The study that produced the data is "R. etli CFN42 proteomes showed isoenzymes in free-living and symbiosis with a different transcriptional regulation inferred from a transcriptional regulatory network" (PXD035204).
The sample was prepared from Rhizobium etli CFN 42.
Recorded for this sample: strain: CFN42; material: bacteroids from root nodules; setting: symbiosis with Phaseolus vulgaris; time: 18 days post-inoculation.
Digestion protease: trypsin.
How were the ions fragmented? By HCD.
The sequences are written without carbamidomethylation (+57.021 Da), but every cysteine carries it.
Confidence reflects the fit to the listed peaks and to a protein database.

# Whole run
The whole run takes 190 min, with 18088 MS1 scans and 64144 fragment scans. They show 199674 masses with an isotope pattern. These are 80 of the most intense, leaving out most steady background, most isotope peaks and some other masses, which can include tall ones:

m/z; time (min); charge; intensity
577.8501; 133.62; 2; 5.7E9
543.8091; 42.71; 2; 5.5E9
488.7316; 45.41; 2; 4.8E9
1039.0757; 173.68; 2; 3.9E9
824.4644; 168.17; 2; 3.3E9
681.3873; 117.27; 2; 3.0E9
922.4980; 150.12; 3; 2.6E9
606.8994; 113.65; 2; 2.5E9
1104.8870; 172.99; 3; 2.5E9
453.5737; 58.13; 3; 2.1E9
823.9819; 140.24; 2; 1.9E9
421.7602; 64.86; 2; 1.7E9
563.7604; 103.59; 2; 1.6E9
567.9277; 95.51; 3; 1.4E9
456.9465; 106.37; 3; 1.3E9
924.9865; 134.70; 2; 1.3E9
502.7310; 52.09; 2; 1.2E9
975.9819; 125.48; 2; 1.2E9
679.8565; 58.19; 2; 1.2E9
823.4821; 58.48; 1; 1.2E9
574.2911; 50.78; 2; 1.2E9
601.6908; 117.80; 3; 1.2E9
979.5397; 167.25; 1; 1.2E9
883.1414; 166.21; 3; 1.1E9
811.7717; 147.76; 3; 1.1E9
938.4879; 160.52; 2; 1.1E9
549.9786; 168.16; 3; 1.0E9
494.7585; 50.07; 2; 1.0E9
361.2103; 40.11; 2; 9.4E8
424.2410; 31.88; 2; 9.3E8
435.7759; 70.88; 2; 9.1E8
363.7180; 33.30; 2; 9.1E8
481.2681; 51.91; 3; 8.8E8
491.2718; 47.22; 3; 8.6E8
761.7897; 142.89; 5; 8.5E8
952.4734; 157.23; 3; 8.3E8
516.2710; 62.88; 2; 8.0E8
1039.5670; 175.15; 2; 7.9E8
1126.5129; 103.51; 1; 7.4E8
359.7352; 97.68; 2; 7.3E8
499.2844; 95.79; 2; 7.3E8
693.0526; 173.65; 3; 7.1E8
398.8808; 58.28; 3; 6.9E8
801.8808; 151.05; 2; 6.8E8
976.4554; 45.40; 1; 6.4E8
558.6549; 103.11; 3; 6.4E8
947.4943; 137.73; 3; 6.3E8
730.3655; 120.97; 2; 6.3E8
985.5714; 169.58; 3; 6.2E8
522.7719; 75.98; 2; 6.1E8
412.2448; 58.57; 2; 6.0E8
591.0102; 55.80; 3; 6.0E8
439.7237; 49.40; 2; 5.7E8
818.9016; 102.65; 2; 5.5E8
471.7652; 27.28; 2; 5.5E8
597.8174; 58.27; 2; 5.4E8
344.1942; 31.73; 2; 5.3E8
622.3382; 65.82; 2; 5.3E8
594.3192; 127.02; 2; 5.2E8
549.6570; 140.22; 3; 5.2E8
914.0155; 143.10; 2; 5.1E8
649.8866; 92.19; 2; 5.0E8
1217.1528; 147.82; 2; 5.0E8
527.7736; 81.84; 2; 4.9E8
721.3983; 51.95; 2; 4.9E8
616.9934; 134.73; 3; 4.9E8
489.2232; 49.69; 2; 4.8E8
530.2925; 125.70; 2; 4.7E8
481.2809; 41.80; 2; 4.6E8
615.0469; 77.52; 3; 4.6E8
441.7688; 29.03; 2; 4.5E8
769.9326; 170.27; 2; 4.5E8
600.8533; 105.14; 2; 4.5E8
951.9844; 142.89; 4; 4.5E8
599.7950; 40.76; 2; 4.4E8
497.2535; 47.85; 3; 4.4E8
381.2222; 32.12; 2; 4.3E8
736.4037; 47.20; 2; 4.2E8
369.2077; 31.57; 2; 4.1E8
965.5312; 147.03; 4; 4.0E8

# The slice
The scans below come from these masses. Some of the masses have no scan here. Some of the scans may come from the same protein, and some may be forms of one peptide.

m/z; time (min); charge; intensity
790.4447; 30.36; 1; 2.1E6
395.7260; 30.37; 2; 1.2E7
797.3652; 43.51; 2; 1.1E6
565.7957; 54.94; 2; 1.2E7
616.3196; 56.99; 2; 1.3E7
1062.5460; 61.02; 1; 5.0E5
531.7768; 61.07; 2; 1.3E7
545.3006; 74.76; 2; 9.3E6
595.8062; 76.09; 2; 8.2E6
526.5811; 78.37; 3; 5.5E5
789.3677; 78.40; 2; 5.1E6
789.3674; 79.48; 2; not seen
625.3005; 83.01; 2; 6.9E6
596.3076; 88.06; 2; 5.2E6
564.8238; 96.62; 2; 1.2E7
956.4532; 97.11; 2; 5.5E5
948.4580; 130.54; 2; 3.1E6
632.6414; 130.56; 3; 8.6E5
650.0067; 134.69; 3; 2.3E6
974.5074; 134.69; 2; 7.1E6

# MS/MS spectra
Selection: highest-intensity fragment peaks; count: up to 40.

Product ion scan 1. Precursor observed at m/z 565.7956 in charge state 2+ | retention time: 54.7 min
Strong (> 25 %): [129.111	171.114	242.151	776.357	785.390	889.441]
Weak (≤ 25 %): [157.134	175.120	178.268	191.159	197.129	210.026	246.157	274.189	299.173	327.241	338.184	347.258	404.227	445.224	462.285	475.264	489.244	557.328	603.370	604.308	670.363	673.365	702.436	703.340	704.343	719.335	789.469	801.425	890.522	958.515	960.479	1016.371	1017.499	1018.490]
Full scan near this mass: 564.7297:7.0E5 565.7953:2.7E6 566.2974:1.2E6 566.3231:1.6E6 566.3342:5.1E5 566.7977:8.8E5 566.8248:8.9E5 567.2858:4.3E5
Interpreted peaks: 175.120: y1, 404.227: y3, 475.264: y4, 604.308: y5, 719.335: y6, 776.357: y7, 889.441: y8, 445.224: y8^2+, 960.479: y9, 1017.499: y10, 171.114: b2, 242.151: b3, 299.173: internal GALG
Putative peptide: LGALGDEATQR
Certainty: 0.99
Protein: Hypothetical conserved protein (RHE_CH02340, Q2K7R6)

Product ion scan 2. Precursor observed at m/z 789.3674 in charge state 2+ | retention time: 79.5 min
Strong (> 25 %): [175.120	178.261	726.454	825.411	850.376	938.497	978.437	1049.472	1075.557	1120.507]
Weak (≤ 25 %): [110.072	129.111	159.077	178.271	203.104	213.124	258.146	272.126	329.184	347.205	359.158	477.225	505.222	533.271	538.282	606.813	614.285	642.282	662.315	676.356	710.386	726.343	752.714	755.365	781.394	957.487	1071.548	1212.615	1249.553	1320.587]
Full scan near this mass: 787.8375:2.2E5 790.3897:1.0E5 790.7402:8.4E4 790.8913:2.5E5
Interpreted peaks: 175.120: y1, 347.205: y3, 533.271: y5, 662.315: y6, 850.376: y8, 978.437: y9, 1049.472: y10, 1120.507: y11, 1249.553: y12, 1320.587: y13, 159.077: b2, 258.146: b3, 329.184: b4, 272.126: internal AEA, 359.158: internal GEAT
Putative peptide: SAVAEAAQGMEGEATR
Certainty: 0.99
Protein: Hypothetical conserved protein (RHE_CH02340, Q2K7R6)

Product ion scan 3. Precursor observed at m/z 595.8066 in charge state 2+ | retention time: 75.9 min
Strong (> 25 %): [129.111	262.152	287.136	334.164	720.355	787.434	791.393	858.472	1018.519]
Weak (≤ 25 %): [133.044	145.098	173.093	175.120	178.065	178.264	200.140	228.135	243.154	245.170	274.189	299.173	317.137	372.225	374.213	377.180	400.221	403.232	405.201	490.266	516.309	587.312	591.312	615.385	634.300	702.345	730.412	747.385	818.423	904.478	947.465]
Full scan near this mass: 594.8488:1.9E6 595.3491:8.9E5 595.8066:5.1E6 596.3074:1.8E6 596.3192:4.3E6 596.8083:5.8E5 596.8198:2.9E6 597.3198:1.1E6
Interpreted peaks: 175.120: y1, 262.152: y2, 377.180: y3, 490.266: y4, 591.312: y5, 720.355: y6, 791.393: y7, 904.478: y8, 1018.519: y9, 173.093: b2, 287.136: b3, 400.221: b4, 702.345: y6-H2O, 145.098: a2, 372.225: a4, 200.140: internal NL-CO, 228.135: internal NL, 299.173: internal ANL
Putative peptide: TANLAETLDSR
Certainty: 0.99
Protein: Hypothetical conserved protein (RHE_CH02340, Q2K7R6)

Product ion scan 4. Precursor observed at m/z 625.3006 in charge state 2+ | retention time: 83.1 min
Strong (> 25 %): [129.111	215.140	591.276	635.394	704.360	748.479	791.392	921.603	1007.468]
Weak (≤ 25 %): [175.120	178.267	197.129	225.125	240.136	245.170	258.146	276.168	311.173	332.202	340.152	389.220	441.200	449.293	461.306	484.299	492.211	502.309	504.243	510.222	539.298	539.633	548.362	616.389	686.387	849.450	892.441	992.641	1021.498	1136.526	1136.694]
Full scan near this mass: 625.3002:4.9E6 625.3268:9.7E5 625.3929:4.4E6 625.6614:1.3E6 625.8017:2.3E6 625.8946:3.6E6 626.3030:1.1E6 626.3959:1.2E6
Interpreted peaks: 175.120: y1, 389.220: y3, 504.243: y4, 591.276: y5, 704.360: y6, 791.392: y7, 892.441: y8, 1007.468: y9, 225.125: b2-H2O, 340.152: b3-H2O, 441.200: b4-H2O, 215.140: a2
Putative peptide: EIDTSLSDVDR
Certainty: 0.99
Protein: Hypothetical conserved protein (RHE_CH02340, Q2K7R6)

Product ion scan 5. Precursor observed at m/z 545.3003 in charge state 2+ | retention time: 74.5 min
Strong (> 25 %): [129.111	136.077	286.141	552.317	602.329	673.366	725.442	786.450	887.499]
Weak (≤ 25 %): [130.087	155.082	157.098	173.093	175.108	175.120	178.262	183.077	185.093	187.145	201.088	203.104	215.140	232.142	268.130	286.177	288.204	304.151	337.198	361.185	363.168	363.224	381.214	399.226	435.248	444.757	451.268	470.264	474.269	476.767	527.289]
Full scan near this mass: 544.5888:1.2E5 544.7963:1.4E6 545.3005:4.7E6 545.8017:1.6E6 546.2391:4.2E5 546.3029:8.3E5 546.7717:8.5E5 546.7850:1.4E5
Interpreted peaks: 175.120: y1, 232.142: y2, 361.185: y3, 474.269: y4, 602.329: y6, 673.366: y7, 786.450: y8, 887.499: y9, 203.104: b2, 304.151: b3, 435.248: y9-H2O^2+, 185.093: b2-H2O, 286.141: b3-H2O, 399.226: b4-H2O, 470.264: b5-H2O, 527.289: b6-H2O, 175.108: a2, 187.145: internal TL-CO, 215.140: internal TL, 286.177: internal TLA
Putative peptide: TTTLAGAIEGR
Certainty: 0.99
Protein: Hypothetical conserved protein (RHE_CH02340, Q2K7R6)

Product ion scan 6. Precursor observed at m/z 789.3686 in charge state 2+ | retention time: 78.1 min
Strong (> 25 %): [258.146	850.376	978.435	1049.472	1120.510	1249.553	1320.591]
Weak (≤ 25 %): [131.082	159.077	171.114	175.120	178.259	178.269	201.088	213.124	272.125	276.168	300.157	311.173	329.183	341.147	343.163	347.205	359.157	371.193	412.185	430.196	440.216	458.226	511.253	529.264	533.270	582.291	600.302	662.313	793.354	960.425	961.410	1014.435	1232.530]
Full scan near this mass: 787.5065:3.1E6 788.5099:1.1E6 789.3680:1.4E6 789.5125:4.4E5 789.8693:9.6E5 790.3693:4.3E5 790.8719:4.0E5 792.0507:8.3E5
Same precursor as scan 2. The peaks in common include scan 2's y5, y6, y8, y9, y10, y11, y12 and y13.
Interpreted peaks: 175.120: y1, 276.168: y2, 347.205: y3, 533.270: y5, 662.313: y6, 793.354: y7, 850.376: y8, 978.435: y9, 1049.472: y10, 1120.510: y11, 1249.553: y12, 1320.591: y13, 159.077: b2, 258.146: b3, 329.183: b4, 458.226: b5, 529.264: b6, 600.302: b7, 960.425: y9-H2O, 961.410: y9-NH3, 1232.530: y12-NH3, 311.173: b4-H2O, 440.216: b5-H2O, 511.253: b6-H2O, 582.291: b7-H2O, 131.082: a2, 171.114: internal AV, 201.088: internal AE, 272.125: internal AEA, 300.157: internal VAE, 343.163: internal AEAA, 359.157: internal GEAT, 371.193: internal AVAE
Putative peptide: SAVAEAAQGMEGEATR
Certainty: 0.99
Protein: Hypothetical conserved protein (RHE_CH02340, Q2K7R6)

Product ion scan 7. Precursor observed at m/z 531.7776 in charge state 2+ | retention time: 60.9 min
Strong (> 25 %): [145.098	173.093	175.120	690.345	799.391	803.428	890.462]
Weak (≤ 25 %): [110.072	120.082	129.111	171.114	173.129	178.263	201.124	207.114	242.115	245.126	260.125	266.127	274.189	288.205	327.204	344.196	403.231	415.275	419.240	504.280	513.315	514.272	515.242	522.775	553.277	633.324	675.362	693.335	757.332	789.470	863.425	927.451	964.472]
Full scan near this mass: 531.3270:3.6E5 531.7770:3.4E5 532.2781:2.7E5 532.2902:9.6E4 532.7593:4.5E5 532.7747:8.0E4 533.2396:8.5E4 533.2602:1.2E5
Interpreted peaks: 175.120: y1, 403.231: y3, 504.280: y4, 633.324: y5, 690.345: y6, 803.428: y7, 890.462: y8, 173.093: b2, 260.125: b3, 242.115: b3-H2O, 145.098: a2, 522.775: parent-H2O^2+, 171.114: internal LG, 173.129: internal SL-CO, 201.124: internal SL
Putative peptide: TASLGETLDR
Certainty: 0.99
Protein: Hypothetical conserved protein (RHE_CH02340, Q2K7R6)

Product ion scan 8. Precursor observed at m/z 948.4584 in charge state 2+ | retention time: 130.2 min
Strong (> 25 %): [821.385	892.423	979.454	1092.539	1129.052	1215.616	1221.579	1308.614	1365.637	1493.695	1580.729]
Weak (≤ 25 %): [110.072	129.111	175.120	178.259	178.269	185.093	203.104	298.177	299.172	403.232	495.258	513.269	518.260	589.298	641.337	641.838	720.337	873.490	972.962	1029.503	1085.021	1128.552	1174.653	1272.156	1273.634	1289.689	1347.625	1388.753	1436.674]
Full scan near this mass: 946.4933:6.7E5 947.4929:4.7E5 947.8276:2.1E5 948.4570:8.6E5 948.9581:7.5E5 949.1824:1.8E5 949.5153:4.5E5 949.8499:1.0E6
Interpreted peaks: 175.120: y1, 403.232: y3, 518.260: y4, 589.298: y5, 720.337: y6, 821.385: y7, 892.423: y8, 979.454: y9, 1092.539: y10, 1221.579: y11, 1308.614: y12, 1365.637: y13, 1436.674: y14, 1580.729: y16, 203.104: b2, 1493.695: b16, 1347.625: y13-H2O, 185.093: b2-H2O, 298.177: b3-H2O, 513.269: b6-H2O
Putative peptide: TTLSGAGSEISATMADVER
Certainty: 0.99
Protein: Hypothetical conserved protein (RHE_CH02340, Q2K7R6)

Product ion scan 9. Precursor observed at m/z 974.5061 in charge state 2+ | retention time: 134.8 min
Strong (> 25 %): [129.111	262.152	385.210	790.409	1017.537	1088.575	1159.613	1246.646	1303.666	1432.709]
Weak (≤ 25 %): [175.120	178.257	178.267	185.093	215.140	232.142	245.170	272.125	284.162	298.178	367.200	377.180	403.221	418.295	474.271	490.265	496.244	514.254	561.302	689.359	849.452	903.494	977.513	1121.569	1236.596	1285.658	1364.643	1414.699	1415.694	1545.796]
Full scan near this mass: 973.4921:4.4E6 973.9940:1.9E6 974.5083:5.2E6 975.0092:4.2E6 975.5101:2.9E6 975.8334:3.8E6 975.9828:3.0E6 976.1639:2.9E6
Interpreted peaks: 175.120: y1, 262.152: y2, 377.180: y3, 490.265: y4, 561.302: y5, 689.359: y6, 790.409: y7, 903.494: y8, 1017.537: y9, 1088.575: y10, 1159.613: y11, 1246.646: y12, 1303.666: y13, 1432.709: y14, 1545.796: y15, 403.221: b4, 1285.658: y13-H2O, 1414.699: y14-H2O, 1415.694: y14-NH3, 284.162: b3-H2O, 385.210: b4-H2O, 215.140: internal TL
Putative peptide: ISTTLEGSAANLTQAIDSR
Certainty: 0.99
Protein: Hypothetical conserved protein (RHE_CH02340, Q2K7R6)

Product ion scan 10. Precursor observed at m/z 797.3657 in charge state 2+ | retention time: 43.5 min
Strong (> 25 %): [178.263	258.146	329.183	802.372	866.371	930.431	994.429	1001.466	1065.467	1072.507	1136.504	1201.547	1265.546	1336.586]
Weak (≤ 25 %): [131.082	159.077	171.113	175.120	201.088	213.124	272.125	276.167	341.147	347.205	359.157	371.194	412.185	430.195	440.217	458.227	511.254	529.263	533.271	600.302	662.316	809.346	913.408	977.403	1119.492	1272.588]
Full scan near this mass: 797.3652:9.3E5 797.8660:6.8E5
Relative to scan 6, this peptide measures about 15.99 Da heavier. Shared peaks include scan 6's b5, b6, b7, y1, y2, y3, y5 and y6. Moved by the same mass: scan 6's y7 to 809.346, y8 to 866.371, y9 to 994.429, y10 to 1065.467, y11 to 1136.504.
Interpreted peaks: 175.120: y1, 276.167: y2, 347.205: y3, 533.271: y5, 662.316: y6, 809.346: y7, 866.371: y8, 994.429: y9, 1065.467: y10, 1136.504: y11, 1265.546: y12, 1336.586: y13, 159.077: b2, 258.146: b3, 329.183: b4, 458.227: b5, 529.263: b6, 600.302: b7, 802.372: y8-CH4SO, 930.431: y9-CH4SO, 977.403: y9-NH3, 1001.466: y10-CH4SO, 1072.507: y11-CH4SO, 1201.547: y12-CH4SO, 1272.588: y13-CH4SO, 440.217: b5-H2O, 511.254: b6-H2O, 131.082: a2, 171.113: internal AV, 201.088: internal AE, 272.125: internal AEA, 359.157: internal GEAT, 371.194: internal AVAE
Putative peptide: SAVAEAAQGM(ox)EGEATR
Certainty: 0.99
Protein: Hypothetical conserved protein (RHE_CH02340, Q2K7R6)

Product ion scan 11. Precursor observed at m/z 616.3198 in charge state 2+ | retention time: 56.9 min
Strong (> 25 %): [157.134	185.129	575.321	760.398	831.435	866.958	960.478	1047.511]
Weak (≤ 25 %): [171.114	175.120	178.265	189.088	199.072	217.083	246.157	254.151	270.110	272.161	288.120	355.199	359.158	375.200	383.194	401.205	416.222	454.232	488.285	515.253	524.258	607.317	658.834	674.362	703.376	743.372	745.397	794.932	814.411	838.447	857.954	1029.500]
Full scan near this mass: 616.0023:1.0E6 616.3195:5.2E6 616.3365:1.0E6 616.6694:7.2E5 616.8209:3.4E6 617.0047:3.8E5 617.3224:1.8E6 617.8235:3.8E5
Interpreted peaks: 175.120: y1, 246.157: y2, 375.200: y3, 488.285: y4, 575.321: y5, 703.376: y6, 760.398: y7, 831.435: y8, 416.222: y8^2+, 960.478: y9, 1047.511: y10, 524.258: y10^2+, 185.129: b2, 272.161: b3, 401.205: b4, 743.372: y7-NH3, 814.411: y8-NH3, 1029.500: y10-H2O, 515.253: y10-H2O^2+, 254.151: b3-H2O, 383.194: b4-H2O, 454.232: b5-H2O, 157.134: a2, 607.317: parent-H2O^2+, 189.088: internal SE-CO, 199.072: internal SE-H2O, 217.083: internal SE, 270.110: internal SEA-H2O, 288.120: internal SEA
Putative peptide: ALSEAGQSLEAR
Certainty: 0.99
Protein: Hypothetical conserved protein (RHE_CH02340, Q2K7R6)

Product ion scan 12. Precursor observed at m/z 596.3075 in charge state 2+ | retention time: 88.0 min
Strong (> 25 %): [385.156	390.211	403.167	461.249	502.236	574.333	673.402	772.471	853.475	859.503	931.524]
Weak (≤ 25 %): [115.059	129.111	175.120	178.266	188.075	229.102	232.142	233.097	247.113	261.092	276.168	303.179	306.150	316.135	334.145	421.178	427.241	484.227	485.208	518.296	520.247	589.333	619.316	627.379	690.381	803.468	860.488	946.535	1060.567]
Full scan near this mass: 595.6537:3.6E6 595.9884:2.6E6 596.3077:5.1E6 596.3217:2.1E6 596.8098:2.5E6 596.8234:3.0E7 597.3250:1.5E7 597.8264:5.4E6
Interpreted peaks: 175.120: y1, 276.168: y2, 518.296: y4, 589.333: y5, 690.381: y6, 803.468: y7, 860.488: y8, 931.524: y9, 1060.567: y10, 261.092: b2, 502.236: b5, 484.227: b5-H2O, 233.097: a2
Putative peptide: MEAGLTAIETR
Certainty: 0.99
Protein: Hypothetical conserved protein (RHE_CH02340, Q2K7R6)

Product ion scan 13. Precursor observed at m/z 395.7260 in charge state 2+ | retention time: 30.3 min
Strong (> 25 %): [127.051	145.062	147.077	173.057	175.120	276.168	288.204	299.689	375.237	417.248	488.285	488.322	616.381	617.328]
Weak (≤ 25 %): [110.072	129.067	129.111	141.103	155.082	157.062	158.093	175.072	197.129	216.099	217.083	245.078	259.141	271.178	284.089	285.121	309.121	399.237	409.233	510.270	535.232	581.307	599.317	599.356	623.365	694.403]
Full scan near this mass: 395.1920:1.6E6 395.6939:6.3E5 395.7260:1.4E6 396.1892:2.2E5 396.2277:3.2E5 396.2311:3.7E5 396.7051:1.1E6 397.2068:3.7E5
Interpreted peaks: 175.120: y1, 276.168: y2, 375.237: y3, 488.322: y4, 616.381: y5, 175.072: b2, 158.093: y1-NH3, 259.141: y2-NH3, 599.356: y5-NH3, 299.689: y5-H2O^2+, 157.062: b2-H2O, 285.121: b3-H2O, 147.077: a2, 216.099: internal SQ
Putative peptide: SSQIVTR
Certainty: 0.99
Protein: Hypothetical conserved protein (RHE_CH02340, Q2K7R6)

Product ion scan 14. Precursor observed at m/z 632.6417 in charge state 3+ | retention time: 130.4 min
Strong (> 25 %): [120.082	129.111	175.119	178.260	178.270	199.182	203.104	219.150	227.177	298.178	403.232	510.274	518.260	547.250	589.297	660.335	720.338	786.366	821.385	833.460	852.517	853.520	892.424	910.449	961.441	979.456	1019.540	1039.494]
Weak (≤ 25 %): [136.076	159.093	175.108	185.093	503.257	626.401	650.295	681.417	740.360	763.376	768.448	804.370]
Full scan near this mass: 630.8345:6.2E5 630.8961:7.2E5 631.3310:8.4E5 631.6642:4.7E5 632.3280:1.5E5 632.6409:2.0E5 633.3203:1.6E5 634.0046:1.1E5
The same neutral mass as scan 8, at another charge and at about the same time. Recurring here: scan 8's y1, y3, y4, y5, y6, y7, y8 and y9.
Interpreted peaks: 175.119: y1, 403.232: y3, 518.260: y4, 589.297: y5, 720.338: y6, 821.385: y7, 892.424: y8, 979.456: y9, 203.104: b2, 804.370: b9, 961.441: y9-H2O, 185.093: b2-H2O, 298.178: b3-H2O, 786.366: b9-H2O, 175.108: a2
Putative peptide: TTLSGAGSEISATMADVER
Certainty: 0.99
Protein: Hypothetical conserved protein (RHE_CH02340, Q2K7R6)

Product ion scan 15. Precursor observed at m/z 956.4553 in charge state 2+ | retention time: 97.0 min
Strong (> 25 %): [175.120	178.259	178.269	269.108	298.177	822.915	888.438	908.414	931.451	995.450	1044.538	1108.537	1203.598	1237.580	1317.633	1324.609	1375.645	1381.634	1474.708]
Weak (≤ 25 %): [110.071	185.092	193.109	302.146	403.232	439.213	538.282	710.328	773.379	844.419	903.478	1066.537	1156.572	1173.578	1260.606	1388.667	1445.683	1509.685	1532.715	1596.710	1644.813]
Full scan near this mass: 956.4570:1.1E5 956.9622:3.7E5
Compared with scan 14, this peptide measures about 15.99 Da heavier. Shared peaks include that scan's y1 and y3. Moved by the same mass: scan 14's y8 to 908.414, y9 to 995.450.
Interpreted peaks: 175.120: y1, 403.232: y3, 908.414: y8, 995.450: y9, 1108.537: y10, 1237.580: y11, 1324.609: y12, 1381.634: y13, 1596.710: y16, 1509.685: b16, 773.379: y7-CH4SO, 844.419: y8-CH4SO, 931.451: y9-CH4SO, 1044.538: y10-CH4SO, 1173.578: y11-CH4SO, 1260.606: y12-CH4SO, 1317.633: y13-CH4SO, 1388.667: y14-CH4SO, 185.092: b2-H2O, 298.177: b3-H2O, 1445.683: b16-CH4SO
Putative peptide: TTLSGAGSEISATM(ox)ADVER
Certainty: 0.99
Protein: Hypothetical conserved protein (RHE_CH02340, Q2K7R6)
Likely also present: HMGLVGDHYTNPMTLAR (2+, m/z 956.96): 269.108: b2, 439.213: b4, 538.282: b5, 710.328: b7, 903.478: y8, 1066.537: y9, 1203.598: y10, 1375.645: y12, 1474.708: y13, 1644.813: y15

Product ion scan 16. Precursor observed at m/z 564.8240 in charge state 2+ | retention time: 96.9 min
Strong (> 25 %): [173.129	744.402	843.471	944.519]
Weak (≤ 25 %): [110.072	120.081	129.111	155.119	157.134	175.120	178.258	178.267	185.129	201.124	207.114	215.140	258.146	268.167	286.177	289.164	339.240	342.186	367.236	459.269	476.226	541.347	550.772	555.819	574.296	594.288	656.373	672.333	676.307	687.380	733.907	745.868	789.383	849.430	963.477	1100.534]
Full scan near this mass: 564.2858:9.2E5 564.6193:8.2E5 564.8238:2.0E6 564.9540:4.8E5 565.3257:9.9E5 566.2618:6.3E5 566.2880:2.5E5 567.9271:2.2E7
Interpreted peaks: 175.120: y1, 289.164: y2, 459.269: y4, 574.296: y5, 687.380: y6, 744.402: y7, 843.471: y8, 944.519: y9, 185.129: b2, 286.177: b3, 268.167: b3-H2O, 367.236: b4-H2O, 157.134: a2, 555.819: parent-H2O^2+, 173.129: internal TV-CO, 201.124: internal TV, 215.140: internal LT, 258.146: internal TVG
Putative peptide: ALTVGLDAVNR
Certainty: 0.99
Protein: Hypothetical conserved protein (RHE_CH02340, Q2K7R6)

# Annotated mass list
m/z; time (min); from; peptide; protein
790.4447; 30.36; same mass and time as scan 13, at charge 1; SSQIVTR; Hypothetical conserved protein (Q2K7R6)
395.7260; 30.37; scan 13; SSQIVTR; Hypothetical conserved protein (Q2K7R6)
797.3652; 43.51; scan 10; SAVAEAAQGM(ox)EGEATR; Hypothetical conserved protein (Q2K7R6)
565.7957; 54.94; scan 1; LGALGDEATQR; Hypothetical conserved protein (Q2K7R6)
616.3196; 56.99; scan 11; ALSEAGQSLEAR; Hypothetical conserved protein (Q2K7R6)
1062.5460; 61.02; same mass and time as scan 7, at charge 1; TASLGETLDR; Hypothetical conserved protein (Q2K7R6)
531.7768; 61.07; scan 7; TASLGETLDR; Hypothetical conserved protein (Q2K7R6)
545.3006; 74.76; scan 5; TTTLAGAIEGR; Hypothetical conserved protein (Q2K7R6)
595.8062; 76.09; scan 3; TANLAETLDSR; Hypothetical conserved protein (Q2K7R6)
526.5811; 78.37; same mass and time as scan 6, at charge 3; SAVAEAAQGMEGEATR; Hypothetical conserved protein (Q2K7R6)
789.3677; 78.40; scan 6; SAVAEAAQGMEGEATR; Hypothetical conserved protein (Q2K7R6)
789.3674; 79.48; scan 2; SAVAEAAQGMEGEATR; Hypothetical conserved protein (Q2K7R6)
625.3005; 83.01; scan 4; EIDTSLSDVDR; Hypothetical conserved protein (Q2K7R6)
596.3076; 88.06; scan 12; MEAGLTAIETR; Hypothetical conserved protein (Q2K7R6)
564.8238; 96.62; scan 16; ALTVGLDAVNR; Hypothetical conserved protein (Q2K7R6)
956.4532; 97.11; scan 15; TTLSGAGSEISATM(ox)ADVER; Hypothetical conserved protein (Q2K7R6)
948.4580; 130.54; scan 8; TTLSGAGSEISATMADVER; Hypothetical conserved protein (Q2K7R6)
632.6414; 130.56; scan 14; TTLSGAGSEISATMADVER; Hypothetical conserved protein (Q2K7R6)
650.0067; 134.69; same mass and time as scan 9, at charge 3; ISTTLEGSAANLTQAIDSR; Hypothetical conserved protein (Q2K7R6)
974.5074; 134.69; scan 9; ISTTLEGSAANLTQAIDSR; Hypothetical conserved protein (Q2K7R6)

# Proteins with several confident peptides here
- Scans 1, 2, 3, 4, 5, 6, 7, 8, 9, 10, 11, 12, 13, 14, 15 and 16: 12 peptides of Hypothetical conserved protein (RHE_CH02340, Q2K7R6). These scans cover residues 1352-1362, 1392-1453, 1468-1478, 1493-1508, 1539-1545, 1592-1603, 1609-1627 and 1646-1656 of its 2324 residues.